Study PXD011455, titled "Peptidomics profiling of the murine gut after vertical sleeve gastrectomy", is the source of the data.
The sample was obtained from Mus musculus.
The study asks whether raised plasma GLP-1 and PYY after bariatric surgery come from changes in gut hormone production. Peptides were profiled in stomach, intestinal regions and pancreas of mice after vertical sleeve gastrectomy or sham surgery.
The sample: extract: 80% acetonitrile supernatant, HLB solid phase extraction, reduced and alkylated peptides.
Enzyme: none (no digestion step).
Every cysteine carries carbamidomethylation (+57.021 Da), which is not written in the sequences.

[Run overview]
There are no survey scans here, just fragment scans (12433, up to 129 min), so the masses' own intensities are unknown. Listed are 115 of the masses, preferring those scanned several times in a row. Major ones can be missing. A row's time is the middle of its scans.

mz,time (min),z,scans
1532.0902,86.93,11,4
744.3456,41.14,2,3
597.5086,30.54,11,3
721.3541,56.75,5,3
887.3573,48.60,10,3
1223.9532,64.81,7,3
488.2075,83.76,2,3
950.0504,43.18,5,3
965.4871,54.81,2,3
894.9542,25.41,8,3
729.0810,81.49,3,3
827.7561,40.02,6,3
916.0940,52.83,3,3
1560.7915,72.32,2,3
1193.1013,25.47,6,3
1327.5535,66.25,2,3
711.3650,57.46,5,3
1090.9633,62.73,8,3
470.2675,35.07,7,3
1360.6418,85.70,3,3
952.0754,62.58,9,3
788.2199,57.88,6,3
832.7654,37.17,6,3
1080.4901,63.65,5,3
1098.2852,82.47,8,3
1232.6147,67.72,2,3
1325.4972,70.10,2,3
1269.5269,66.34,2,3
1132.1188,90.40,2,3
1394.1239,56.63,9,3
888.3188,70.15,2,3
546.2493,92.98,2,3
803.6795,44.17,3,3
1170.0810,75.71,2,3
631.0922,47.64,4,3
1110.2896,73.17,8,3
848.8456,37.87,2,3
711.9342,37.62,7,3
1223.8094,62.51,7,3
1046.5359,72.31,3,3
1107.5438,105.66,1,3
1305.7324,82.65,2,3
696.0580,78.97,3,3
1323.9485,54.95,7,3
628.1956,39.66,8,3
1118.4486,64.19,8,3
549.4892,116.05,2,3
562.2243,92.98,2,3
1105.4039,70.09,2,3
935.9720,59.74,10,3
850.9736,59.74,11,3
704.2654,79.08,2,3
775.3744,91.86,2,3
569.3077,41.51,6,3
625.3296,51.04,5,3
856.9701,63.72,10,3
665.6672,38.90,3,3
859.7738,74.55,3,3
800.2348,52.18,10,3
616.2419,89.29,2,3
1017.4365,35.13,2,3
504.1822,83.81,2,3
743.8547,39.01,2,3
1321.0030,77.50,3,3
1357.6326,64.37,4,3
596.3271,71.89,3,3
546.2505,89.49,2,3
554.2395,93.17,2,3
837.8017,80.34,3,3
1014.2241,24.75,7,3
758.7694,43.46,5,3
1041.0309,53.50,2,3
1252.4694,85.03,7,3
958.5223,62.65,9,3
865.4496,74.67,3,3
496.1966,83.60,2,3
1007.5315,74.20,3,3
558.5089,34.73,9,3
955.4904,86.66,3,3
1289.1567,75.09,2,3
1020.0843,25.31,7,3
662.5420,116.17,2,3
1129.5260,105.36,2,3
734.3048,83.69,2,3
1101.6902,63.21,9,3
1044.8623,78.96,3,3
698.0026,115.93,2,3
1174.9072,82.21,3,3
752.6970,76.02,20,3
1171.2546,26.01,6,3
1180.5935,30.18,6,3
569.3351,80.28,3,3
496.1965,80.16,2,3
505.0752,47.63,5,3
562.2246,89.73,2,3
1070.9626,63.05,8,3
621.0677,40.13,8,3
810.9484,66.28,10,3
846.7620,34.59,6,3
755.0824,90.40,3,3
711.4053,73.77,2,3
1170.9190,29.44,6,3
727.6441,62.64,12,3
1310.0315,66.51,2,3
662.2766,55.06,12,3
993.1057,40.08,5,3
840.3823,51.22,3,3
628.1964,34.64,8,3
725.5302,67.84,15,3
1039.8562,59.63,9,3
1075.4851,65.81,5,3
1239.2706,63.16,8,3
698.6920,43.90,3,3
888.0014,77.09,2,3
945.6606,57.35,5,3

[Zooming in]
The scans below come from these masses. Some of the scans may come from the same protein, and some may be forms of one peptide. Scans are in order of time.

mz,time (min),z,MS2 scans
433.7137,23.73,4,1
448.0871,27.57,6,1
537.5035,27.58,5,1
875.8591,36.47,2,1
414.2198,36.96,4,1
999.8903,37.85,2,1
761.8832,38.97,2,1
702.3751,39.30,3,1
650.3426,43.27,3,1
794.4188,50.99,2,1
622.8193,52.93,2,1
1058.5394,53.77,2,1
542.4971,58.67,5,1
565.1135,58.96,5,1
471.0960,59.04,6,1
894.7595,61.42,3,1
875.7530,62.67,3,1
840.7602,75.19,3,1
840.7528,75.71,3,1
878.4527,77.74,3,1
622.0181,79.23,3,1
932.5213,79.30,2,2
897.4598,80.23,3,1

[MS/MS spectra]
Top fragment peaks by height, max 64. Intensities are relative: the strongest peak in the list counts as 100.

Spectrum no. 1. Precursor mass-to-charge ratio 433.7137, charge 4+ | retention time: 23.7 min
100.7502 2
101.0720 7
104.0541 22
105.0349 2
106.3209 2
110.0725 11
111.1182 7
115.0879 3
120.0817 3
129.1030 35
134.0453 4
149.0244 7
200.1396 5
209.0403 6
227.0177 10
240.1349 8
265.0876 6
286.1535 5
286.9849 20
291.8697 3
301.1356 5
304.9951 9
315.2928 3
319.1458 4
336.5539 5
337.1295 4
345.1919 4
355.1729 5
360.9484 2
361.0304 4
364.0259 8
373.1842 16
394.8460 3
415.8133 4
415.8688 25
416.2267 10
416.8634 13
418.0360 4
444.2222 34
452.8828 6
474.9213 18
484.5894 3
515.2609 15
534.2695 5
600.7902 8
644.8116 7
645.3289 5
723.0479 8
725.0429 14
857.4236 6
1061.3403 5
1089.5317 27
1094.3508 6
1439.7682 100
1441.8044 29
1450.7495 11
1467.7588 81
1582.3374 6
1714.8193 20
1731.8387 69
Best match: RESAAQKFQRQHMD
How sure: high, 99%
Alternative assignments: none
Protein: Ribonuclease pancreatic (Rnase1, P00683)
Fragment assignments: 134.0453 [y1 +D], 265.0876 [y2 +M], 1089.5317 [y8], 644.8116 [y10++ +AQ], 286.1535 [b2 +RE], 373.1842 [b3 +S], 444.2222 [b4 +A], 515.2609 [b5 +A], 1467.7588 [b12], 600.7902 [y9-NH3++], 355.1729 [b3-H2O], 1450.7495 [b12-NH3], 345.1919 [a3], 416.2267 [a4], 1439.7682 [a12], 1731.8387 [precursor], 101.0720 [immonium Q], 104.0541 [immonium M], 110.0725 [immonium H], 120.0817 [immonium F]

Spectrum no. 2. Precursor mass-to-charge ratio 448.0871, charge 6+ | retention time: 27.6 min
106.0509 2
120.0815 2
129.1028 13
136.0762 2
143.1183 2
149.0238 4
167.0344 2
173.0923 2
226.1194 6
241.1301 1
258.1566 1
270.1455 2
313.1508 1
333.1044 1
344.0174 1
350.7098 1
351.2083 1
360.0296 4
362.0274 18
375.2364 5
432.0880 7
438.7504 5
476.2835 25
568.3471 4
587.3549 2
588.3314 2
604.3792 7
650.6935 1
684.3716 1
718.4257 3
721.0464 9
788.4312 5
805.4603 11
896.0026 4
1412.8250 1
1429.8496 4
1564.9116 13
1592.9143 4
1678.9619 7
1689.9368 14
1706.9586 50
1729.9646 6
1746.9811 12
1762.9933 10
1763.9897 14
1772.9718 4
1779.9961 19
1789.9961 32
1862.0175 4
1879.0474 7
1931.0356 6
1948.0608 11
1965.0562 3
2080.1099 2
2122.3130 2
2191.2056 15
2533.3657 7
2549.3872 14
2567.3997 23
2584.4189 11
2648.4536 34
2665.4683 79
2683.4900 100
Best match: VQRLTYRRRLSYNTASNKTRLS
How sure: high, 99%
Alternative assignments: none
Protein: Large ribosomal subunit protein eL34 (Rpl34, Q9D1R9)
Fragment assignments: 106.0509 [y1 +S], 375.2364 [y3 +RL], 476.2835 [y4 +T], 604.3792 [y5 +K], 718.4257 [y6 +N], 805.4603 [y7 +S], 438.7504 [y8++ +A], 2584.4189 [y21], 1429.8496 [b11], 1592.9143 [b12 +Y], 1706.9586 [b13 +N], 1879.0474 [b15 +TA], 2080.1099 [b17 +SN], 587.3549 [y5-NH3], 350.7098 [y6-H2O++], 788.4312 [y7-NH3], 2567.3997 [y21-NH3], 1412.8250 [b11-NH3], 1689.9368 [b13-NH3], 1789.9961 [b14-H2O], 896.0026 [b14-NH3++], 1862.0175 [b15-NH3], 1948.0608 [b16-H2O], 2191.2056 [b18-NH3], 1678.9619 [a13], 2683.4900 [precursor], 136.0762 [immonium Y]

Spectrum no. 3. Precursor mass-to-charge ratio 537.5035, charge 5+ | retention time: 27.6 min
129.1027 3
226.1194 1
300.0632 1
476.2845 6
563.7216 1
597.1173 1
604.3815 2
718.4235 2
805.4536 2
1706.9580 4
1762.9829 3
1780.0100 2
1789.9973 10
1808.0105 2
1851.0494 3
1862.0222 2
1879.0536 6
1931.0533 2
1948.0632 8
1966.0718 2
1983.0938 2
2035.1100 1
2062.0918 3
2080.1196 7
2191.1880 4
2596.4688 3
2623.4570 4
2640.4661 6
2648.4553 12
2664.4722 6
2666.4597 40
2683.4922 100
The same neutral mass as scan 2, in a different charge state and at about the same time. The peaks in common include scan 2's b13, b15, b17, y4, y5, y6 and y7.
Best match: VQRLTYRRRLSYNTASNKTRLS
How sure: fairly high, 90%
Alternative assignments: none
Protein: Large ribosomal subunit protein eL34 (Rpl34, Q9D1R9)
Fragment assignments: 476.2845 [y4], 604.3815 [y5 +K], 718.4235 [y6 +N], 805.4536 [y7 +S], 1706.9580 [b13], 1808.0105 [b14 +T], 1879.0536 [b15 +A], 1966.0718 [b16 +S], 2080.1196 [b17 +N], 1789.9973 [b14-H2O], 1862.0222 [b15-NH3], 1948.0632 [b16-H2O], 2062.0918 [b17-H2O], 2191.1880 [b18-NH3], 1780.0100 [a14], 1851.0494 [a15], 2683.4922 [precursor]

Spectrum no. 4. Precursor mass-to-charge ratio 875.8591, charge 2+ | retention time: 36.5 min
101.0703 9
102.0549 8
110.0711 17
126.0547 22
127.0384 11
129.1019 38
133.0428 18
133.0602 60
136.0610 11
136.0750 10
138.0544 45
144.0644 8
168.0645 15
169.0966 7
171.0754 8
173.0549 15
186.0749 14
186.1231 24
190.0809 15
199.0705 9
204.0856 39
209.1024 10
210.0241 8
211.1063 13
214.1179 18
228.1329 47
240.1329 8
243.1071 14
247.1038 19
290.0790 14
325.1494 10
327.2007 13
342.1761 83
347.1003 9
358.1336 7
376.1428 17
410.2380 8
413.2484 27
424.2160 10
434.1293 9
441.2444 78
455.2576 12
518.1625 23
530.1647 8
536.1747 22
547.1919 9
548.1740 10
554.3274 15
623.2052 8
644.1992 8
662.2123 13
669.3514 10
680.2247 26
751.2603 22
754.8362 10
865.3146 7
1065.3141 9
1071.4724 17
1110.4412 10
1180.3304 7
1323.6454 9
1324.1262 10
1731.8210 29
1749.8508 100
Best match: VQNVIDCGNAGSCEGGN
How sure: high, 99%
Alternative assignments: none
Protein: Cathepsin Z (Ctsz, Q9WUU7)
Fragment assignments: 133.0602 [y1 +N], 190.0809 [y2 +G], 247.1038 [y3 +G], 376.1428 [y4 +E], 536.1747 [y5 +C], 623.2052 [y6 +S], 680.2247 [y7 +G], 751.2603 [y8 +A], 865.3146 [y9 +N], 228.1329 [b2 +VQ], 342.1761 [b3 +N], 441.2444 [b4 +V], 554.3274 [b5 +I], 669.3514 [b6 +D], 1071.4724 [b10], 173.0549 [y2-NH3], 358.1336 [y4-H2O], 518.1625 [y5-H2O], 662.2123 [y7-H2O], 1065.3141 [y11-NH3], 211.1063 [b2-NH3], 325.1494 [b3-NH3], 424.2160 [b4-NH3], 413.2484 [a4], 186.1231 [int(NV-CO)], 214.1179 [int(NV)], 243.1071 [int(QN)], 290.0790 [int(CE)], 327.2007 [int(NVI)], 347.1003 [int(CEG)], 434.1293 [int(GSCE)], 455.2576 [int(QNVI)], 101.0703 [immonium Q], 102.0549 [immonium E], 133.0428 [immonium C(cam)]

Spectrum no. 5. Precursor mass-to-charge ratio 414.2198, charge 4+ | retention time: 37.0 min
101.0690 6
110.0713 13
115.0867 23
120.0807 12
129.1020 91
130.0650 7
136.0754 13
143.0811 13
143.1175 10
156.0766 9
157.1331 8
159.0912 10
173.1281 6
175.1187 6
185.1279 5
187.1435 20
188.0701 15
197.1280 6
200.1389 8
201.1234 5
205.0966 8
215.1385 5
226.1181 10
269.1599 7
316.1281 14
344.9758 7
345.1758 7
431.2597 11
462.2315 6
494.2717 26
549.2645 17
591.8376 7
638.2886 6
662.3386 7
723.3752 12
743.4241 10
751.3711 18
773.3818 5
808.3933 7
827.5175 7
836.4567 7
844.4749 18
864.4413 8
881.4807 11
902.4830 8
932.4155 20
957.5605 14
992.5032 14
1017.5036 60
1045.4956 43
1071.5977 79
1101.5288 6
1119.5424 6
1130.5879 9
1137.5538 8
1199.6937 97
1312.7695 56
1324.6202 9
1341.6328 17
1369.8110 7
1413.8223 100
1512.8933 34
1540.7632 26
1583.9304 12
Best match: LAKEGDHLQISKEW
How sure: high, 99%
Alternative assignments: none
Protein: Palmitoyl-protein thioesterase 1 (Ppt1, O88531)
Fragment assignments: 205.0966 [y1 +W], 462.2315 [y3 +KE], 549.2645 [y4 +S], 662.3386 [y5 +I], 1341.6328 [y11], 1540.7632 [y13 +AK], 185.1279 [b2 +LA], 751.3711 [b7], 864.4413 [b8 +L], 992.5032 [b9 +Q], 316.1281 [y2-H2O], 773.3818 [y6-NH3], 1137.5538 [y9-H2O], 1324.6202 [y11-NH3], 157.1331 [a2], 723.3752 [a7], 836.4567 [a8], 101.0690 [immonium Q], 110.0713 [immonium H], 159.0912 [immonium W]
Apparently also in the isolation window: AAVTLKNLTGLNQRR (4+, m/z 414.50): 143.0811 [b2], 175.1187 [y1], 743.4241 [y6], 1071.5977 [y9], 1199.6937 [y10], 1312.7695 [y11], 1413.8223 [y12], 1512.8933 [y13], 1583.9304 [y14]

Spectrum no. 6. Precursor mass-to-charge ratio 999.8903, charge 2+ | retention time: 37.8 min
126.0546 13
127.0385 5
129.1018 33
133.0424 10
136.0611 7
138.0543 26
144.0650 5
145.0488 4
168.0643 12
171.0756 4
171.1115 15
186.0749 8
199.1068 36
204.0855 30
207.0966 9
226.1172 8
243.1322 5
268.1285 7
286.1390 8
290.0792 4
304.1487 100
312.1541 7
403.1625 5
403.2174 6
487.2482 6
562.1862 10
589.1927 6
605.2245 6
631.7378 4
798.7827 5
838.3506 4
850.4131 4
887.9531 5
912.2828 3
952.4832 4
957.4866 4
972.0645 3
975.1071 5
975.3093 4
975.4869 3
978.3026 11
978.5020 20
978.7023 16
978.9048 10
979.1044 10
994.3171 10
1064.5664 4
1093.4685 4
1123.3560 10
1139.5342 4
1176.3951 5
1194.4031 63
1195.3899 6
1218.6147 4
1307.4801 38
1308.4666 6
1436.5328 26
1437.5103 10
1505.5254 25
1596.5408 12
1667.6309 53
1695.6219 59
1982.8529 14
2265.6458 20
Best match: RCAGCCNDEALECVPTS
How sure: high, 99%
Alternative assignments: none
Protein: Vascular endothelial growth factor A, long form (Vegfa, Q00731)
Fragment assignments: 207.0966 [y2 +TS], 304.1487 [y3 +P], 403.2174 [y4 +V], 605.2245 [b5], 994.3171 [b8 +CND], 1123.3560 [b9 +E], 562.1862 [b9++], 1194.4031 [b10 +A], 1307.4801 [b11 +L], 1436.5328 [b12 +E], 1596.5408 [b13 +C], 798.7827 [b13++], 1695.6219 [b14 +V], 286.1390 [y3-H2O], 1176.3951 [b10-H2O], 589.1927 [b10-NH3++], 1667.6309 [a14], 171.1115 [int(PT-CO)], 199.1068 [int(PT)], 243.1322 [int(LE)], 290.0792 [int(EC)], 403.1625 [int(LEC)], 133.0424 [immonium C(cam)]

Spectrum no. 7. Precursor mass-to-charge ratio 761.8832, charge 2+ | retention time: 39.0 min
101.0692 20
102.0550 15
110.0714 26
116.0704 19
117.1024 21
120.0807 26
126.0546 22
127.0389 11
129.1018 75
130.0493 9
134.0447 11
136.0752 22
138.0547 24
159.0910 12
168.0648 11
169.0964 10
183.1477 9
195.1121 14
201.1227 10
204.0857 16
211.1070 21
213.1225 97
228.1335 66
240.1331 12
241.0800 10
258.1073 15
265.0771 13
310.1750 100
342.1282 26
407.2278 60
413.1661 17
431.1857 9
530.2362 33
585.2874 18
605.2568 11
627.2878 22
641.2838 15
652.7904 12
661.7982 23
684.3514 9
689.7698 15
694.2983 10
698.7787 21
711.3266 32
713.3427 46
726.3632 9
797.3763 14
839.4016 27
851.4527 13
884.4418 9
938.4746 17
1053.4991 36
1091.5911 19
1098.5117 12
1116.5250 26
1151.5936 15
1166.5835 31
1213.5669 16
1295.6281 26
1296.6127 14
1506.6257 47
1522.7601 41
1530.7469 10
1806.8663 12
Best match: VQELDVKCSGPPPP
How sure: high, 99%
Alternative assignments: none
Protein: Ig-like domain-containing protein (Q9DCD9)
Fragment assignments: 116.0704 [y1 +P], 213.1225 [y2 +P], 310.1750 [y3 +P], 407.2278 [y4 +P], 839.4016 [y8], 938.4746 [y9 +V], 1053.4991 [y10 +D], 1166.5835 [y11 +L], 1295.6281 [y12 +E], 228.1335 [b2 +VQ], 585.2874 [b5 +ELD], 684.3514 [b6 +V], 1116.5250 [b10], 195.1121 [y2-H2O], 211.1070 [b2-NH3], 1098.5117 [b10-H2O], 1522.7601 [precursor], 258.1073 [int(QE)], 101.0692 [immonium Q], 102.0550 [immonium E]

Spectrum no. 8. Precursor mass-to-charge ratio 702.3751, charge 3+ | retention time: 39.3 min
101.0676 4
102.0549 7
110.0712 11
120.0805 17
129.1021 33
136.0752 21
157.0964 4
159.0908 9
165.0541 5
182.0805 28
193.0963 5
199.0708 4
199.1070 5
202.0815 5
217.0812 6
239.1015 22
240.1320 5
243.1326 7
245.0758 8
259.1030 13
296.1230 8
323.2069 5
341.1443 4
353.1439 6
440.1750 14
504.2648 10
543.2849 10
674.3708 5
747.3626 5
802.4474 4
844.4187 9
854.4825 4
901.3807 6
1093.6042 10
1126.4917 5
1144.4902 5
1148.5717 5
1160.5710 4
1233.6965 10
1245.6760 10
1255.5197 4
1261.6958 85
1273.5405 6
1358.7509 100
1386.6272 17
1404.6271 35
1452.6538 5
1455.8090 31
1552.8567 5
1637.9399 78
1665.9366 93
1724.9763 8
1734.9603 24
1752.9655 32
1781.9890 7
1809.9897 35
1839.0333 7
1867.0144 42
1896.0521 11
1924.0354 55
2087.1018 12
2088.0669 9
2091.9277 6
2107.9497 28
Best match: RKEEPPSLRPAPPPISGGGY
How sure: high, 99%
Alternative assignments: none
Protein: Fibrinogen beta chain (Fgb, Q8K0E8)
Fragment assignments: 182.0805 [y1 +Y], 239.1015 [y2 +G], 296.1230 [y3 +G], 353.1439 [y4 +G], 440.1750 [y5 +S], 747.3626 [y8 +PPI], 844.4187 [y9 +P], 543.2849 [b4], 1093.6042 [b9], 1261.6958 [b11 +PA], 1358.7509 [b12 +P], 1455.8090 [b13 +P], 1552.8567 [b14 +P], 1665.9366 [b15 +I], 1752.9655 [b16 +S], 1809.9897 [b17 +G], 1867.0144 [b18 +G], 1924.0354 [b19 +G], 1734.9603 [b16-H2O], 1233.6965 [a11], 1637.9399 [a15], 1724.9763 [a16], 1781.9890 [a17], 202.0815 [int(SGG)], 259.1030 [int(SGGG)], 102.0549 [immonium E], 136.0752 [immonium Y]

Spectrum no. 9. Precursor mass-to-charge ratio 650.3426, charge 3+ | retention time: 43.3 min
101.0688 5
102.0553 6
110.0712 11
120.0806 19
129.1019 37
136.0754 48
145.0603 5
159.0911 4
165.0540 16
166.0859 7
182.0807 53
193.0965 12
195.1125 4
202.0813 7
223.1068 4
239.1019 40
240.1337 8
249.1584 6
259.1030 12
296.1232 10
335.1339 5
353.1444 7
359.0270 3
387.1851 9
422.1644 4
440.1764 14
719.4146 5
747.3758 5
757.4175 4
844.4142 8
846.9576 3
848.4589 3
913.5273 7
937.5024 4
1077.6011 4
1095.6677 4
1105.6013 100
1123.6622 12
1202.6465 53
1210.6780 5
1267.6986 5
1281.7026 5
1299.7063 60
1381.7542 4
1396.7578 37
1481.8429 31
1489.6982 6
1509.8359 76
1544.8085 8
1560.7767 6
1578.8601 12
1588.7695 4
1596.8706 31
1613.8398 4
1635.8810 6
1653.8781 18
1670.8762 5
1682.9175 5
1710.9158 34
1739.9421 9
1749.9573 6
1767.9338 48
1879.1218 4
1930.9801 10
Compared with scan 8, the neutral mass is about 156.10 Da lighter. Shared peaks include scan 8's y1, y2, y3, y4, y5, y8 and y9. Moved by the same mass: that scan's b4 to 387.1851 (b3 here), b9 to 937.5024 (b8 here), b11 to 1105.6013 (b10 here), b12 to 1202.6465 (b11 here), b13 to 1299.7063 (b12 here).
Best match: KEEPPSLRPAPPPISGGGY
How sure: high, 99%
Alternative assignments: none
Protein: Fibrinogen beta chain (Fgb, Q8K0E8)
Fragment assignments: 182.0807 [y1 +Y], 239.1019 [y2 +G], 296.1232 [y3 +G], 353.1444 [y4 +G], 440.1764 [y5 +S], 747.3758 [y8 +PPI], 844.4142 [y9 +P], 1281.7026 [y13], 387.1851 [b3 +KEE], 937.5024 [b8], 1105.6013 [b10 +PA], 1202.6465 [b11 +P], 1299.7063 [b12 +P], 1396.7578 [b13 +P], 1509.8359 [b14 +I], 1596.8706 [b15 +S], 1653.8781 [b16 +G], 1710.9158 [b17 +G], 1767.9338 [b18 +G], 335.1339 [y4-H2O], 422.1644 [y5-H2O], 1544.8085 [y16-H2O], 240.1337 [b2-H2O], 1578.8601 [b15-H2O], 1635.8810 [b16-H2O], 846.9576 [b17-H2O++], 1077.6011 [a10], 1481.8429 [a14], 1682.9175 [a17], 1739.9421 [a18], 145.0603 [int(SG)], 195.1125 [int(PP)], 202.0813 [int(SGG)], 259.1030 [int(SGGG)], 102.0553 [immonium E], 136.0754 [immonium Y]

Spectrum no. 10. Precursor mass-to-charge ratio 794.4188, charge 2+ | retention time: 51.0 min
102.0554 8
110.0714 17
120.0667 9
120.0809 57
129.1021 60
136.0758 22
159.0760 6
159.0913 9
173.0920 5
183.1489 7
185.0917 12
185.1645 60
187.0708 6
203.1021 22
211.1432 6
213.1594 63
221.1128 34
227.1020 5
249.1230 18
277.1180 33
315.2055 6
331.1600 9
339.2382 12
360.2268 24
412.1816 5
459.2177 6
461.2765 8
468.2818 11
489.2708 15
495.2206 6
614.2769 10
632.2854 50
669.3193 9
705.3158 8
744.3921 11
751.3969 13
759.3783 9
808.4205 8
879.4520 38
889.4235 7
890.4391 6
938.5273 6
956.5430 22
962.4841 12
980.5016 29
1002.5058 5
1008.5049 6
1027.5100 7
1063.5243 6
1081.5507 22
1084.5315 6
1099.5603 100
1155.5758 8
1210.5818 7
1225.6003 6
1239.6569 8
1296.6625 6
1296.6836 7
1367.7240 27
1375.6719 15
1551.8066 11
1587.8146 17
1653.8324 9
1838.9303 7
Best match: LVFEPLKEPGEGATT
How sure: high, 99%
Alternative assignments: none
Protein: Ig-like domain-containing protein (Q9DCD9)
Fragment assignments: 120.0667 [y1 +T], 221.1128 [y2 +T], 632.2854 [y7], 889.4235 [y9 +KE], 1002.5058 [y10 +L], 1099.5603 [y11 +P], 1375.6719 [y13 +FE], 213.1594 [b2 +LV], 360.2268 [b3 +F], 489.2708 [b4 +E], 956.5430 [b8], 1239.6569 [b11 +PGE], 1296.6836 [b12 +G], 1367.7240 [b13 +A], 102.0554 [y1-H2O], 203.1021 [y2-H2O], 331.1600 [y4-H2O], 614.2769 [y7-H2O], 1081.5507 [y11-H2O], 1210.5818 [y12-H2O], 938.5273 [b8-H2O], 185.1645 [a2], 461.2765 [a4], 1587.8146 [precursor], 159.0760 [int(GE-CO)], 173.0920 [int(AT)], 183.1489 [int(PL-CO)], 187.0708 [int(GE)], 211.1432 [int(PL)], 227.1020 [int(EP)], 249.1230 [int(FE-CO)], 277.1180 [int(FE)], 339.2382 [int(PLK)], 412.1816 [int(PGEGA)], 468.2818 [int(EPLK)], 120.0809 [immonium F]

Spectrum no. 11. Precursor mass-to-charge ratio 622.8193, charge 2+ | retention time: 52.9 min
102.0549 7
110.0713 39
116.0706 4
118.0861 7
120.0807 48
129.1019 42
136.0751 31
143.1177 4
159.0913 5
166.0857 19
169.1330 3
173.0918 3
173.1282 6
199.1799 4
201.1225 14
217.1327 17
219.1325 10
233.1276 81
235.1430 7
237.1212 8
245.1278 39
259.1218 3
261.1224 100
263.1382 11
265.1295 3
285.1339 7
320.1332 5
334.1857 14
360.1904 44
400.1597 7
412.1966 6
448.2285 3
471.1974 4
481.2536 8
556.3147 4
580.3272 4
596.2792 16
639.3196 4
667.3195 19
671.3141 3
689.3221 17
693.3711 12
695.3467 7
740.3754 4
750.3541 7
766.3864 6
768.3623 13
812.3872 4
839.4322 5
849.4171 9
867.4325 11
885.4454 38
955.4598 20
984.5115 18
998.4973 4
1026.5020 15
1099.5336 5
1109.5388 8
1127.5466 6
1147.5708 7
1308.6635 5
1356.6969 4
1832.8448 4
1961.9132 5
Best match: PYVPVHFDATV
How sure: high, 99%
Alternative assignments: none
Protein: Ribonuclease pancreatic (Rnase1, P00683)
Fragment assignments: 118.0861 [y1 +V], 219.1325 [y2 +T], 689.3221 [y6], 885.4454 [y8 +PV], 984.5115 [y9 +V], 1147.5708 [y10 +Y], 261.1224 [b2 +PY], 360.1904 [b3 +V], 556.3147 [b5 +PV], 693.3711 [b6 +H], 955.4598 [b8 +FD], 1026.5020 [b9 +A], 1127.5466 [b10 +T], 201.1225 [y2-H2O], 671.3141 [y6-H2O], 867.4325 [y8-H2O], 1109.5388 [b10-H2O], 233.1276 [a2], 173.0918 [int(AT)], 235.1430 [int(YV-CO)], 263.1382 [int(YV)], 285.1339 [int(HF)], 334.1857 [int(PVH)], 400.1597 [int(HFD)], 471.1974 [int(HFDA)], 481.2536 [int(PVHF)], 596.2792 [int(PVHFD)], 667.3195 [int(PVHFDA)], 110.0713 [immonium H], 120.0807 [immonium F], 136.0751 [immonium Y]

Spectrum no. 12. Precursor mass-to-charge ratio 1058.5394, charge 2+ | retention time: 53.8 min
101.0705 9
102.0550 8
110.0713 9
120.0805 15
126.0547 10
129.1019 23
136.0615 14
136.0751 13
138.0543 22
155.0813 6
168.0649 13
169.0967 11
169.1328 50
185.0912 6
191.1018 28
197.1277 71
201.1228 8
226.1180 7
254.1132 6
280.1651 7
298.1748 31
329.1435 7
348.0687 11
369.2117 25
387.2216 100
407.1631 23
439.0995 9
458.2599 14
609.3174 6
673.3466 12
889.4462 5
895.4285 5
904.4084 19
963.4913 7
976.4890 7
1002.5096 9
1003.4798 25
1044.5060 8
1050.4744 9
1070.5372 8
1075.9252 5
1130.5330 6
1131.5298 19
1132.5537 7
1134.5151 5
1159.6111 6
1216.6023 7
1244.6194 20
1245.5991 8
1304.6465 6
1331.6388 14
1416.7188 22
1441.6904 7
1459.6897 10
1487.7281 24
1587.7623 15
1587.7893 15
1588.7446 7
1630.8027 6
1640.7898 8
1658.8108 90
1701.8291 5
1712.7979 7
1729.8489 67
Best match: [Acetyl]-AEPSGSPVHVQLSQQAAPVTA
How sure: high, 99%
Alternative assignments: none
Protein: STE20/SPS1-related proline-alanine-rich protein kinase (Stk39, Q9Z1W9)
Fragment assignments: 191.1018 [y2 +TA], 387.2216 [y4 +PV], 458.2599 [y5 +A], 904.4084 [b9], 1003.4798 [b10 +V], 1131.5298 [b11 +Q], 1244.6194 [b12 +L], 1331.6388 [b13 +S], 1459.6897 [b14 +Q], 1587.7893 [b15 +Q], 1658.8108 [b16 +A], 1729.8489 [b17 +A], 963.4913 [b19++ +PV], 369.2117 [y4-H2O], 1441.6904 [b14-H2O], 1640.7898 [b16-H2O], 1712.7979 [b17-NH3], 1630.8027 [a16], 169.0967 [int(AP)], 169.1328 [int(PV-CO)], 185.0912 [int(PS)], 197.1277 [int(PV)], 201.1228 [int(LS)], 280.1651 [int(PVT-H2O)], 298.1748 [int(PVT)], 329.1435 [int(PSGS)], 101.0705 [immonium Q], 102.0550 [immonium E], 110.0713 [immonium H]

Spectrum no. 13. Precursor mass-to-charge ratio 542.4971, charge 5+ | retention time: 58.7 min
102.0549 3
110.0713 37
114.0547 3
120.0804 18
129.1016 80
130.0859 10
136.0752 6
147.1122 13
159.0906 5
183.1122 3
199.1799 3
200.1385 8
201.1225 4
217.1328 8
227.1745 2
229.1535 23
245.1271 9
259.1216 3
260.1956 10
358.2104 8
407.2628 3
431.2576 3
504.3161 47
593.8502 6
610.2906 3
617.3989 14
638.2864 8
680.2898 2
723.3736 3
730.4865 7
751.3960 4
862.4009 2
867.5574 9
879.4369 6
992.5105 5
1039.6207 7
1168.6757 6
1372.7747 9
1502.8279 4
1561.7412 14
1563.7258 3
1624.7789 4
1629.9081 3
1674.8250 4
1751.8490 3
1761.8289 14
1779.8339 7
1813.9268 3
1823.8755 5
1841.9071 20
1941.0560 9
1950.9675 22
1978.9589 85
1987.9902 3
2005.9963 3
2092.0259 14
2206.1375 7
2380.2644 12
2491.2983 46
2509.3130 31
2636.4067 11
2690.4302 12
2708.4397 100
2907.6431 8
Best match: AKEGDHLQISKEWFTAHIIPFLK
How sure: high, 99%
Alternative assignments: none
Protein: Palmitoyl-protein thioesterase 1 (Ppt1, O88531)
Fragment assignments: 147.1122 [y1 +K], 260.1956 [y2 +L], 407.2628 [y3 +F], 504.3161 [y4 +P], 617.3989 [y5 +I], 730.4865 [y6 +I], 1039.6207 [y9 +TAH], 593.8502 [y10++ +F], 1372.7747 [y11 +W], 1629.9081 [y13 +KE], 2380.2644 [y20], 2509.3130 [y21 +E], 200.1385 [b2 +AK], 638.2864 [b6], 992.5105 [b9 +LQI], 1841.9071 [b16], 1978.9589 [b17 +H], 129.1016 [y1-H2O], 130.0859 [y1-NH3], 1168.6757 [y10-H2O], 1941.0560 [y16-NH3], 2491.2983 [y21-H2O], 183.1122 [b2-NH3], 862.4009 [b8-NH3], 610.2906 [a6], 1813.9268 [a16], 1950.9675 [a17], 2708.4397 [precursor], 199.1799 [int(II-CO)], 201.1225 [int(IS)], 217.1328 [int(PF-CO)], 227.1745 [int(II)], 245.1271 [int(PF)], 358.2104 [int(IPF)], 102.0549 [immonium E], 110.0713 [immonium H], 120.0804 [immonium F], 159.0906 [immonium W]

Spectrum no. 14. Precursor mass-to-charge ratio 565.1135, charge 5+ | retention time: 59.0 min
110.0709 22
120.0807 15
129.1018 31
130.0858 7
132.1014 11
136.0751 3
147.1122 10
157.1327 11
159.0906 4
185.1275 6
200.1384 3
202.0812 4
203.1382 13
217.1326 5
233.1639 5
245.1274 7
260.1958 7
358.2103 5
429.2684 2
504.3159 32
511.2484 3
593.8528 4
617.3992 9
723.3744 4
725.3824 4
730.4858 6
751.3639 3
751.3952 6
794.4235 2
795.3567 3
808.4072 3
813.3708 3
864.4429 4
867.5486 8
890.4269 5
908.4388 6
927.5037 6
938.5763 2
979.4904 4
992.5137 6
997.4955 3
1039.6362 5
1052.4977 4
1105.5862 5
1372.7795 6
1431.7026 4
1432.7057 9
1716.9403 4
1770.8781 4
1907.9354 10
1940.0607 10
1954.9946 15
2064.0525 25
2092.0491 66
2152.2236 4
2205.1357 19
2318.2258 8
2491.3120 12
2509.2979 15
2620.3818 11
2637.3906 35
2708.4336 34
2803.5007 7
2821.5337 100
Compared with scan 13, this peptide measures about 113.08 Da heavier. Shared peaks include that scan's y2, y4, y5, y6, y9, y10++, y11 and y21. Shifted by that mass: scan 13's b6 to 751.3639 (b7 here), b9 to 1105.5862 (b10 here), b16 to 1954.9946 (b17 here), b17 to 2092.0491 (b18 here).
Best match: LAKEGDHLQISKEWFTAHIIPFLK
How sure: high, 99%
Alternative assignments: none
Protein: Palmitoyl-protein thioesterase 1 (Ppt1, O88531)
Fragment assignments: 147.1122 [y1 +K], 260.1958 [y2 +L], 504.3159 [y4 +PF], 617.3992 [y5 +I], 730.4858 [y6 +I], 867.5486 [y7 +H], 938.5763 [y8 +A], 1039.6362 [y9 +T], 593.8528 [y10++ +F], 1372.7795 [y11 +W], 1716.9403 [y14 +SKE], 2509.2979 [y21], 2637.3906 [y22 +K], 2708.4336 [y23 +A], 185.1275 [b2 +LA], 751.3639 [b7], 864.4429 [b8 +L], 992.5137 [b9 +Q], 1105.5862 [b10 +I], 725.3824 [b13++ +SKE], 1954.9946 [b17], 2092.0491 [b18 +H], 2205.1357 [b19 +I], 2318.2258 [b20 +I], 129.1018 [y1-H2O], 130.0858 [y1-NH3], 1940.0607 [y16-H2O], 2491.3120 [y21-H2O], 2620.3818 [y22-NH3], 157.1327 [a2], 723.3744 [a7], 2064.0525 [a18], 2821.5337 [precursor], 200.1384 [int(AK)], 217.1326 [int(PF-CO)], 245.1274 [int(PF)], 358.2103 [int(IPF)], 110.0709 [immonium H], 120.0807 [immonium F], 159.0906 [immonium W]

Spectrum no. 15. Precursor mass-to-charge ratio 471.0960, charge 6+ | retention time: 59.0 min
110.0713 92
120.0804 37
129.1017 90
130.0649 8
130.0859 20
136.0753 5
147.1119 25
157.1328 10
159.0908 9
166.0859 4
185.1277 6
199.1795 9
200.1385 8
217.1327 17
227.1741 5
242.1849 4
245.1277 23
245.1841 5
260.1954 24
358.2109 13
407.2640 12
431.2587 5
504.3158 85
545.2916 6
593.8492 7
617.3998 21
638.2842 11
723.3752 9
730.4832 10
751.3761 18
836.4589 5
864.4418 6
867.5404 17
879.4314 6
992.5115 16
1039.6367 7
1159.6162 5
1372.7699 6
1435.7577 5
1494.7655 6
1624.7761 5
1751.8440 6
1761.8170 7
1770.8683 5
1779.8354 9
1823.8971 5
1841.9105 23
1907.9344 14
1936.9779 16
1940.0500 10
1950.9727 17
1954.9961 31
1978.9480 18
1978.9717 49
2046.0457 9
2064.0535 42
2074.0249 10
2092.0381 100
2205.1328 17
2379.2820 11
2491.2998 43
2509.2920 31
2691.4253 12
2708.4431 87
Same neutral mass as scan 14, at another charge and at about the same time. Shared peaks include scan 14's y4, y5, y6, y7, y10++, y11, y21 and y23.
Best match: LAKEGDHLQISKEWFTAHIIPFLK
How sure: high, 99%
Alternative assignments: none
Protein: Palmitoyl-protein thioesterase 1 (Ppt1, O88531)
Fragment assignments: 147.1119 [y1 +K], 260.1954 [y2 +L], 407.2640 [y3 +F], 504.3158 [y4 +P], 617.3998 [y5 +I], 730.4832 [y6 +I], 867.5404 [y7 +H], 593.8492 [y10++ +FTA], 1372.7699 [y11 +W], 2509.2920 [y21], 2708.4431 [y23 +AK], 185.1277 [b2 +LA], 751.3761 [b7], 992.5115 [b9 +LQ], 1954.9961 [b17], 2092.0381 [b18 +H], 2205.1328 [b19 +I], 1159.6162 [b20++ +I], 129.1017 [y1-H2O], 130.0859 [y1-NH3], 242.1849 [y2-H2O], 2491.2998 [y21-H2O], 2691.4253 [y23-NH3], 1936.9779 [b17-H2O], 2074.0249 [b18-H2O], 157.1328 [a2], 723.3752 [a7], 2064.0535 [a18], 199.1795 [int(II-CO)], 200.1385 [int(AK)], 217.1327 [int(PF-CO)], 227.1741 [int(II)], 245.1277 [int(PF)], 358.2109 [int(IPF)], 110.0713 [immonium H], 120.0804 [immonium F], 159.0908 [immonium W]

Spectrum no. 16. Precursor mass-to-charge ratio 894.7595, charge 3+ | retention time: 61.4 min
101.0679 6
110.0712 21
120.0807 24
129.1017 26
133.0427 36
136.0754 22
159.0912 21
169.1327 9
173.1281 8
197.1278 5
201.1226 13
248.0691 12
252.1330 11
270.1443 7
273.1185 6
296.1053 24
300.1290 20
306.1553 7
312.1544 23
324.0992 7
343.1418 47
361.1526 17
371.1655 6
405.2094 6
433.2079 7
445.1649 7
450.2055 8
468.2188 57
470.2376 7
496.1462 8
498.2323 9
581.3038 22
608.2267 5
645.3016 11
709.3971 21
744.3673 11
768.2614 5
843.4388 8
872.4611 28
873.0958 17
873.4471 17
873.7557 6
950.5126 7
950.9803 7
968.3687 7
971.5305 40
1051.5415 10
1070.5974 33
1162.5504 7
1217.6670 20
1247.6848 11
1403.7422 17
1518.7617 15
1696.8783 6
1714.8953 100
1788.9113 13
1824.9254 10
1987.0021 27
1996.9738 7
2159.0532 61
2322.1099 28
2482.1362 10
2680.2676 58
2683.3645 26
Best match: LSCYGDSGQPVDWFVVYKLPAHSG
How sure: high, 99%
Alternative assignments: none
Protein: Deoxyribonuclease-2-alpha (Dnase2, P56542)
Fragment assignments: 300.1290 [y3 +HSG], 371.1655 [y4 +A], 468.2188 [y5 +P], 581.3038 [y6 +L], 709.3971 [y7 +K], 872.4611 [y8 +Y], 971.5305 [y9 +V], 1070.5974 [y10 +V], 1217.6670 [y11 +F], 1403.7422 [y12 +W], 1518.7617 [y13 +D], 1714.8953 [y15 +PV], 1987.0021 [y18 +SGQ], 2159.0532 [y20 +GD], 2322.1099 [y21 +Y], 2482.1362 [y22 +C], 201.1226 [b2 +LS], 361.1526 [b3 +C], 968.3687 [b9], 450.2055 [y5-H2O], 1696.8783 [y15-H2O], 1824.9254 [y16-H2O], 343.1418 [b3-H2O], 173.1281 [a2], 169.1327 [int(PV-CO)], 197.1278 [int(PV)], 248.0691 [int(SC)], 273.1185 [int(SGQ)], 296.1053 [int(CY-CO)], 306.1553 [int(PAH)], 312.1544 [int(PVD)], 324.0992 [int(CY)], 496.1462 [int(CYGD)], 498.2323 [int(PVDW)], 645.3016 [int(PVDWF)], 744.3673 [int(PVDWFV)], 110.0712 [immonium H], 120.0807 [immonium F], 133.0427 [immonium C(cam)], 136.0754 [immonium Y], 159.0912 [immonium W]

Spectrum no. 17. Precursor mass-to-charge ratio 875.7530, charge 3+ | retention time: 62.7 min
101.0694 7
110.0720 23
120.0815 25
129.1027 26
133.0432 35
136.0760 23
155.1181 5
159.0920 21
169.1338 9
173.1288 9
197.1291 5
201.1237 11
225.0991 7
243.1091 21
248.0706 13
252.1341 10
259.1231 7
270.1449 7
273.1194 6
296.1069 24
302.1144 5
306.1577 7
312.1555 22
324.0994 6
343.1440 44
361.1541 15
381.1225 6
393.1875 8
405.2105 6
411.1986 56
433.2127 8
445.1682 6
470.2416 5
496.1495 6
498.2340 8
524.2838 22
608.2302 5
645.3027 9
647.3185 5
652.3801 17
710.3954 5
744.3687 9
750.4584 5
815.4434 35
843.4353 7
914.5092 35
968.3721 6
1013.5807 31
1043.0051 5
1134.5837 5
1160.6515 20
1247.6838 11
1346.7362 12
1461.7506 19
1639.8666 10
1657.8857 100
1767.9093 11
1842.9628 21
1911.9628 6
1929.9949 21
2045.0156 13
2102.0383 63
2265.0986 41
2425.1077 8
Relative to scan 16, this peptide measures about 57.02 Da lighter. Recurring here: that scan's b2, b3 and b9. Moved by the same mass: that scan's y3 to 243.1091 (y2 here), y5 to 411.1986 (y4 here), y6 to 524.2838 (y5 here), y7 to 652.3801 (y6 here), y8 to 815.4434 (y7 here).
Best match: LSCYGDSGQPVDWFVVYKLPAHS
How sure: high, 99%
Alternative assignments: none
Protein: Deoxyribonuclease-2-alpha (Dnase2, P56542)
Fragment assignments: 243.1091 [y2 +HS], 411.1986 [y4 +PA], 524.2838 [y5 +L], 652.3801 [y6 +K], 815.4434 [y7 +Y], 914.5092 [y8 +V], 1013.5807 [y9 +V], 1160.6515 [y10 +F], 1346.7362 [y11 +W], 1461.7506 [y12 +D], 1657.8857 [y14 +PV], 1842.9628 [y16 +GQ], 1929.9949 [y17 +S], 2045.0156 [y18 +D], 2102.0383 [y19 +G], 2265.0986 [y20 +Y], 2425.1077 [y21 +C], 201.1237 [b2 +LS], 361.1541 [b3 +C], 968.3721 [b9], 225.0991 [y2-H2O], 393.1875 [y4-H2O], 1639.8666 [y14-H2O], 1767.9093 [y15-H2O], 1911.9628 [y17-H2O], 1043.0051 [y19-NH3++], 343.1440 [b3-H2O], 173.1288 [a2], 169.1338 [int(PV-CO)], 197.1291 [int(PV)], 248.0706 [int(SC)], 273.1194 [int(SGQ)], 296.1069 [int(CY-CO)], 302.1144 [int(DW)], 306.1577 [int(PAH)], 312.1555 [int(PVD)], 324.0994 [int(CY)], 381.1225 [int(CYG)], 496.1495 [int(CYGD)], 498.2340 [int(PVDW)], 645.3027 [int(PVDWF)], 744.3687 [int(PVDWFV)], 110.0720 [immonium H], 120.0815 [immonium F], 133.0432 [immonium C(cam)], 136.0760 [immonium Y], 159.0920 [immonium W]

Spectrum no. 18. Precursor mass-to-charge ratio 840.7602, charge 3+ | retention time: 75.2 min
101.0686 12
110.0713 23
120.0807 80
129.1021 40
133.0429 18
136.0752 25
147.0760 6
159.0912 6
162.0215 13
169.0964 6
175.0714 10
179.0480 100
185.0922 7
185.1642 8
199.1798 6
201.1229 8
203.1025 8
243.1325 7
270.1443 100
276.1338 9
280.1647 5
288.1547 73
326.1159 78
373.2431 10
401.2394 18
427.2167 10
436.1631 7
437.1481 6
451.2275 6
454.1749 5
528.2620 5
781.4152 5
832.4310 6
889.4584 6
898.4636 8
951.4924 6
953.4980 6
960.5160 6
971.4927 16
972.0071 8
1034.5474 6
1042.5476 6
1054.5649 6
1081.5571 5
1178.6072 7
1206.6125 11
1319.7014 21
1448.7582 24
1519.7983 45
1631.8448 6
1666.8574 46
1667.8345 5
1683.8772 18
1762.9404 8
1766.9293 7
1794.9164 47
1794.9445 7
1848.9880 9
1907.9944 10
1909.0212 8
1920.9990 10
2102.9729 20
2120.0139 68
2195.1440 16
Best match: SSLLPSLETWKQHVLEAFQFC
How sure: fairly high, 90%
Alternative assignments: none
Protein: D-3-phosphoglycerate dehydrogenase (Phgdh, Q61753)
Fragment assignments: 179.0480 [y1 +C], 326.1159 [y2 +F], 454.1749 [y3 +Q], 2120.0139 [y17], 175.0714 [b2 +SS], 288.1547 [b3 +L], 401.2394 [b4 +L], 1848.9880 [b16], 960.5160 [b17++ +A], 2195.1440 [b19 +FQ], 436.1631 [y3-H2O], 437.1481 [y3-NH3], 270.1443 [b3-H2O], 147.0760 [a2], 373.2431 [a4], 185.0922 [int(PS)], 201.1229 [int(SL)], 243.1325 [int(LE)], 276.1338 [int(FQ)], 427.2167 [int(PSLE)], 528.2620 [int(PSLET)], 110.0713 [immonium H], 120.0807 [immonium F], 133.0429 [immonium C(cam)], 159.0912 [immonium W]

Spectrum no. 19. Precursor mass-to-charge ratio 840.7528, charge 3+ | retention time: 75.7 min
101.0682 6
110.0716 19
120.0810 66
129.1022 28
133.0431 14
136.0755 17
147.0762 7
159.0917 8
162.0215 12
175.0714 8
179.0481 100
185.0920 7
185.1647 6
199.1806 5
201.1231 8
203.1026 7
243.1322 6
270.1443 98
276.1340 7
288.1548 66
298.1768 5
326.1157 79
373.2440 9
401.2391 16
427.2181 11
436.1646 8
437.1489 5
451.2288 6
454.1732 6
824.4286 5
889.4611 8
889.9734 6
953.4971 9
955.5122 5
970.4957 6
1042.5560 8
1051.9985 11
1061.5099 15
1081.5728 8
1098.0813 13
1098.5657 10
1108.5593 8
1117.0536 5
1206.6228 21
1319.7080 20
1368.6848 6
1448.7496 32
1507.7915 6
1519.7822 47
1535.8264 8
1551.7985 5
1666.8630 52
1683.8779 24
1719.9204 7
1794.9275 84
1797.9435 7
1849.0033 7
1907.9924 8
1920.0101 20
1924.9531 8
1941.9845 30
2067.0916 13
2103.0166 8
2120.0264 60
The same precursor as scan 18. The peaks in common include scan 18's b2, b3, b4, b16, y1, y2, y3 and y17.
Best match: SSLLPSLETWKQHVLEAFQFC
How sure: fairly high, 90%
Alternative assignments: none
Protein: D-3-phosphoglycerate dehydrogenase (Phgdh, Q61753)
Fragment assignments: 179.0481 [y1 +C], 326.1157 [y2 +F], 454.1732 [y3 +Q], 2120.0264 [y17], 1117.0536 [y18++ +L], 175.0714 [b2 +SS], 288.1548 [b3 +L], 401.2391 [b4 +L], 1507.7915 [b13], 1719.9204 [b15 +VL], 1849.0033 [b16 +E], 1920.0101 [b17 +A], 2067.0916 [b18 +F], 1098.0813 [b19++ +Q], 436.1646 [y3-H2O], 437.1489 [y3-NH3], 2103.0166 [y17-NH3], 1051.9985 [y17-NH3++], 1108.5593 [y18-NH3++], 270.1443 [b3-H2O], 147.0762 [a2], 373.2440 [a4], 185.0920 [int(PS)], 201.1231 [int(SL)], 243.1322 [int(LE)], 276.1340 [int(FQ)], 298.1768 [int(LPS)], 427.2181 [int(PSLE)], 110.0716 [immonium H], 120.0810 [immonium F], 133.0431 [immonium C(cam)], 159.0917 [immonium W]

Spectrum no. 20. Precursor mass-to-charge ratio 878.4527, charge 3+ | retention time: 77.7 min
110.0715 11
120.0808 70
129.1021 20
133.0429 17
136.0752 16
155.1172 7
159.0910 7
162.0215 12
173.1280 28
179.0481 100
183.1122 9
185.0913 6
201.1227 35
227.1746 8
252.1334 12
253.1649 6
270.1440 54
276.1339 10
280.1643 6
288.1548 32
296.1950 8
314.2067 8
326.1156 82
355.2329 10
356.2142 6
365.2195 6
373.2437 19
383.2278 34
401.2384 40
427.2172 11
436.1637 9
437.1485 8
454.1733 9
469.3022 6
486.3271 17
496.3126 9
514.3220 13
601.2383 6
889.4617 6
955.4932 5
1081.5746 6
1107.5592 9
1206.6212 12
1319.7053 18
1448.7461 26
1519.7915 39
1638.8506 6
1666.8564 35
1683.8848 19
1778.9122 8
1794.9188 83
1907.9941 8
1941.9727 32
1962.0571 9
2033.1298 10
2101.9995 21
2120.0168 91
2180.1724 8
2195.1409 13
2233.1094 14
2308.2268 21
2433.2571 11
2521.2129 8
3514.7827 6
Against scan 18, this peptide measures about 113.08 Da heavier. Shared peaks include scan 18's y1, y2, y3 and y17. Moved by the same mass: scan 18's b2 to 288.1548 (b3 here), b3 to 401.2384 (b4 here), b4 to 514.3220 (b5 here), b16 to 1962.0571 (b17 here), b19 to 2308.2268 (b20 here).
Best match: LSSLLPSLETWKQHVLEAFQFC
How sure: fairly high, 90%
Alternative assignments: none
Protein: D-3-phosphoglycerate dehydrogenase (Phgdh, Q61753)
Fragment assignments: 179.0481 [y1 +C], 326.1156 [y2 +F], 454.1733 [y3 +Q], 601.2383 [y4 +F], 2120.0168 [y17], 2233.1094 [y18 +L], 201.1227 [b2 +LS], 288.1548 [b3 +S], 401.2384 [b4 +L], 514.3220 [b5 +L], 1962.0571 [b17], 2180.1724 [b19 +AF], 2308.2268 [b20 +Q], 436.1637 [y3-H2O], 437.1485 [y3-NH3], 2101.9995 [y17-H2O], 183.1122 [b2-H2O], 270.1440 [b3-H2O], 383.2278 [b4-H2O], 496.3126 [b5-H2O], 1081.5746 [b19-H2O++], 173.1280 [a2], 373.2437 [a4], 486.3271 [a5], 185.0913 [int(PS)], 227.1746 [int(LL)], 276.1339 [int(FQ)], 296.1950 [int(SLL-H2O)], 314.2067 [int(SLL)], 427.2172 [int(PSLE)], 110.0715 [immonium H], 120.0808 [immonium F], 133.0429 [immonium C(cam)], 159.0910 [immonium W]

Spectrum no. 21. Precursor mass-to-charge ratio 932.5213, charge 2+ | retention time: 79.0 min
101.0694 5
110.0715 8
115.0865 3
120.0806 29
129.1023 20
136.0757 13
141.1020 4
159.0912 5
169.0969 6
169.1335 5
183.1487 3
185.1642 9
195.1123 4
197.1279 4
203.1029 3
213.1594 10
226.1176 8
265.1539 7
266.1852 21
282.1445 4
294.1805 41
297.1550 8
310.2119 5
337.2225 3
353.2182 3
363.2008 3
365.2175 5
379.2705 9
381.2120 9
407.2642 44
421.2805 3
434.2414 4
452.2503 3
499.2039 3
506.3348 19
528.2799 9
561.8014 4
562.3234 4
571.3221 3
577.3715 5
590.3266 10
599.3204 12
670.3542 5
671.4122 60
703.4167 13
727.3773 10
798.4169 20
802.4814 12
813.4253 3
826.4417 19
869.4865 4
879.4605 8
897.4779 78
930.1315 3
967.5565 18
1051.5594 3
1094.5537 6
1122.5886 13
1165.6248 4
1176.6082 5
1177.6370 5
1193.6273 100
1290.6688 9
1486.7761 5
Best match: APPSVFAQVPQAPPVLVF
How sure: high, 98%
Alternative assignments: none
Protein: Aspartate aminotransferase, cytoplasmic (Got1, P05201)
Fragment assignments: 265.1539 [y2 +VF], 671.4122 [y6], 967.5565 [y9 +PQA], 169.0969 [b2 +AP], 452.2503 [b5 +PSV], 599.3204 [b6 +F], 670.3542 [b7 +A], 798.4169 [b8 +Q], 897.4779 [b9 +V], 1122.5886 [b11 +PQ], 1193.6273 [b12 +A], 1290.6688 [b13 +P], 434.2414 [b5-H2O], 879.4605 [b9-H2O], 1176.6082 [b12-NH3], 141.1020 [a2], 571.3221 [a6], 869.4865 [a9], 169.1335 [int(VP-CO)], 185.1642 [int(VL-CO)], 195.1123 [int(PP)], 197.1279 [int(VP)], 213.1594 [int(VL)], 226.1176 [int(PQ)], 282.1445 [int(PPS)], 294.1805 [int(PPV)], 297.1550 [int(PQA)], 310.2119 [int(PVL)], 365.2175 [int(APPV)], 381.2120 [int(PPSV)], 407.2642 [int(PPVL)], 506.3348 [int(PPVLV)], 528.2799 [int(PPSVF)], 590.3266 [int(PQAPPV)], 101.0694 [immonium Q], 120.0806 [immonium F]

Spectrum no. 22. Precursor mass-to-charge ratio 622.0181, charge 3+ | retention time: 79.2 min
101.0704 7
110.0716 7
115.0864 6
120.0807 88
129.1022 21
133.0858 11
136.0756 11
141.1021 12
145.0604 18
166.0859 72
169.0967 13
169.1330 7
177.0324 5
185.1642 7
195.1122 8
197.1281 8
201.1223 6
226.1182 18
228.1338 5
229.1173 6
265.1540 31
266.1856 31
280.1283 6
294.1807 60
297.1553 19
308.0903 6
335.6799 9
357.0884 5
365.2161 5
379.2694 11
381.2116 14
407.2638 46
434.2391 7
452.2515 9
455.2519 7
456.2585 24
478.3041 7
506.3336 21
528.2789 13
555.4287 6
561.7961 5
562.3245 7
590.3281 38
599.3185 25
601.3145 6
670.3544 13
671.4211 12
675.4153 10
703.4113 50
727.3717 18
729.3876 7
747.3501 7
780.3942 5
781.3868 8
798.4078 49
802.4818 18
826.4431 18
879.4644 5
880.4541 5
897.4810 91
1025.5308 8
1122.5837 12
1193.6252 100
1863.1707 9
The same neutral mass as scan 21, in a different charge state and at about the same time. Shared peaks include that scan's b5, b6, b7, b8, b9, b11, b12 and y2.
Best match: APPSVFAQVPQAPPVLVF
How sure: high, 99%
Alternative assignments: none
Protein: Aspartate aminotransferase, cytoplasmic (Got1, P05201)
Fragment assignments: 166.0859 [y1 +F], 265.1540 [y2 +V], 169.0967 [b2 +AP], 452.2515 [b5 +PSV], 599.3185 [b6 +F], 670.3544 [b7 +A], 798.4078 [b8 +Q], 897.4810 [b9 +V], 1122.5837 [b11 +PQ], 1193.6252 [b12 +A], 434.2391 [b5-H2O], 780.3942 [b8-H2O], 781.3868 [b8-NH3], 879.4644 [b9-H2O], 880.4541 [b9-NH3], 141.1021 [a2], 169.1330 [int(VP-CO)], 195.1122 [int(PP)], 197.1281 [int(VP)], 226.1182 [int(PQ)], 228.1338 [int(QV)], 294.1807 [int(PPV)], 297.1553 [int(PQA)], 365.2161 [int(APPV)], 381.2116 [int(PPSV)], 407.2638 [int(PPVL)], 506.3336 [int(PPVLV)], 528.2789 [int(PPSVF)], 590.3281 [int(PQAPPV)], 101.0704 [immonium Q], 120.0807 [immonium F]

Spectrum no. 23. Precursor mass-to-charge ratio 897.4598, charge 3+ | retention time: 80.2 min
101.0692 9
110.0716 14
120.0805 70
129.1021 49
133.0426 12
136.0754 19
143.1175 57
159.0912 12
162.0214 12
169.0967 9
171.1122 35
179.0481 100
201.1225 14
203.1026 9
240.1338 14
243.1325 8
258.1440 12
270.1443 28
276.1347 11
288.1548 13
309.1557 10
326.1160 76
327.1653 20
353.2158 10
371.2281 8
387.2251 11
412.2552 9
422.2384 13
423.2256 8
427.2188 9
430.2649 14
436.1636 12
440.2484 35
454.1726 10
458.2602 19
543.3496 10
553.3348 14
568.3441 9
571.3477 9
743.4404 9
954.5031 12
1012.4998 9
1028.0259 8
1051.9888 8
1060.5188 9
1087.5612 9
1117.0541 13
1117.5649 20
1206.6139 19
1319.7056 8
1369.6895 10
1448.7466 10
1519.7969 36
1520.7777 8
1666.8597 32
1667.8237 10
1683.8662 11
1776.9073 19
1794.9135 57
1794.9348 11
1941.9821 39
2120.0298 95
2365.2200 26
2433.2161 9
Compared with scan 20, the neutral mass is about 57.02 Da heavier. The peaks in common include that scan's y1, y2, y3 and y17. Moved by the same mass: that scan's b2 to 258.1440 (b3 here), b4 to 458.2602 (b5 here), b5 to 571.3477 (b6 here).
Best match: GLSSLLPSLETWKQHVLEAFQFC
How sure: fairly high, 90%
Alternative assignments: none
Protein: D-3-phosphoglycerate dehydrogenase (Phgdh, Q61753)
Fragment assignments: 179.0481 [y1 +C], 326.1160 [y2 +F], 454.1726 [y3 +Q], 2120.0298 [y17], 1060.5188 [y17++], 1117.0541 [y18++ +L], 2433.2161 [y20 +SL], 171.1122 [b2 +GL], 258.1440 [b3 +S], 458.2602 [b5 +SL], 571.3477 [b6 +L], 436.1636 [y3-H2O], 240.1338 [b3-H2O], 327.1653 [b4-H2O], 440.2484 [b5-H2O], 553.3348 [b6-H2O], 143.1175 [a2], 430.2649 [a5], 543.3496 [a6], 201.1225 [int(LS)], 243.1325 [int(LE)], 270.1443 [int(LSS-H2O)], 276.1347 [int(FQ)], 288.1548 [int(LSS)], 427.2188 [int(PSLE)], 101.0692 [immonium Q], 110.0716 [immonium H], 120.0805 [immonium F], 133.0426 [immonium C(cam)], 159.0912 [immonium W], 1117.5649 [y18++ isotope]

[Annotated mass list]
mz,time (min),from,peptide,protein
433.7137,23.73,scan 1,RESAAQKFQRQHMD,Rnase1
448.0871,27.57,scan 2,VQRLTYRRRLSYNTASNKTRLS,Rpl34
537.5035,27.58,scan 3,VQRLTYRRRLSYNTASNKTRLS,Rpl34
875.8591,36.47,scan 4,VQNVIDCGNAGSCEGGN,Ctsz
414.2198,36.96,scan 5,LAKEGDHLQISKEW,Ppt1
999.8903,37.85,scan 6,RCAGCCNDEALECVPTS,Vegfa
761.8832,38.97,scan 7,VQELDVKCSGPPPP,Ig-like domain-containing protein (Q9DCD9)
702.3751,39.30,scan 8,RKEEPPSLRPAPPPISGGGY,Fgb
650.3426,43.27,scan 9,KEEPPSLRPAPPPISGGGY,Fgb
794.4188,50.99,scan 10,LVFEPLKEPGEGATT,Ig-like domain-containing protein (Q9DCD9)
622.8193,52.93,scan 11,PYVPVHFDATV,Rnase1
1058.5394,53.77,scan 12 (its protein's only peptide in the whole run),[Acetyl]-AEPSGSPVHVQLSQQAAPVTA,Stk39 (rests on one peptide)
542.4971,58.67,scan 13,AKEGDHLQISKEWFTAHIIPFLK,Ppt1
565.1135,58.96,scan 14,LAKEGDHLQISKEWFTAHIIPFLK,Ppt1
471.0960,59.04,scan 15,LAKEGDHLQISKEWFTAHIIPFLK,Ppt1
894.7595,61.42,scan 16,LSCYGDSGQPVDWFVVYKLPAHSG,Dnase2
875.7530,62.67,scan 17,LSCYGDSGQPVDWFVVYKLPAHS,Dnase2
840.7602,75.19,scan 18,SSLLPSLETWKQHVLEAFQFC,Phgdh
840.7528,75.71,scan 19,SSLLPSLETWKQHVLEAFQFC,Phgdh
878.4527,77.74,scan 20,LSSLLPSLETWKQHVLEAFQFC,Phgdh
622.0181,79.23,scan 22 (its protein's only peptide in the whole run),APPSVFAQVPQAPPVLVF,Got1 (rests on one peptide)
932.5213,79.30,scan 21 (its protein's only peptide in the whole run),APPSVFAQVPQAPPVLVF,Got1 (rests on one peptide)
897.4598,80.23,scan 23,GLSSLLPSLETWKQHVLEAFQFC,Phgdh

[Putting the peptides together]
- Scans 1 and 11: 2 peptides of Ribonuclease pancreatic (Rnase1, P00683). These scans cover residues 26-39 and 139-149 of its 149 residues.
- Scans 5, 13, 14 and 15: 3 peptides of Palmitoyl-protein thioesterase 1 (Ppt1, O88531). These scans cover residues 283-306 of its 306 residues.
- Scans 7 and 10: 2 peptides of Ig-like domain-containing protein (Q9DCD9). These scans cover residues 175-188 and 350-364 of its 426 residues.
- Scans 8 and 9: 2 peptides of Fibrinogen beta chain (Fgb, Q8K0E8). These scans cover residues 42-61 of its 481 residues.
- Scans 16 and 17: 2 peptides of Deoxyribonuclease-2-alpha (Dnase2, P56542). These scans cover residues 20-43 of its 353 residues.
- Scans 18, 19, 20 and 23: 3 peptides of D-3-phosphoglycerate dehydrogenase (Phgdh, Q61753). These scans cover residues 510-532 of its 533 residues.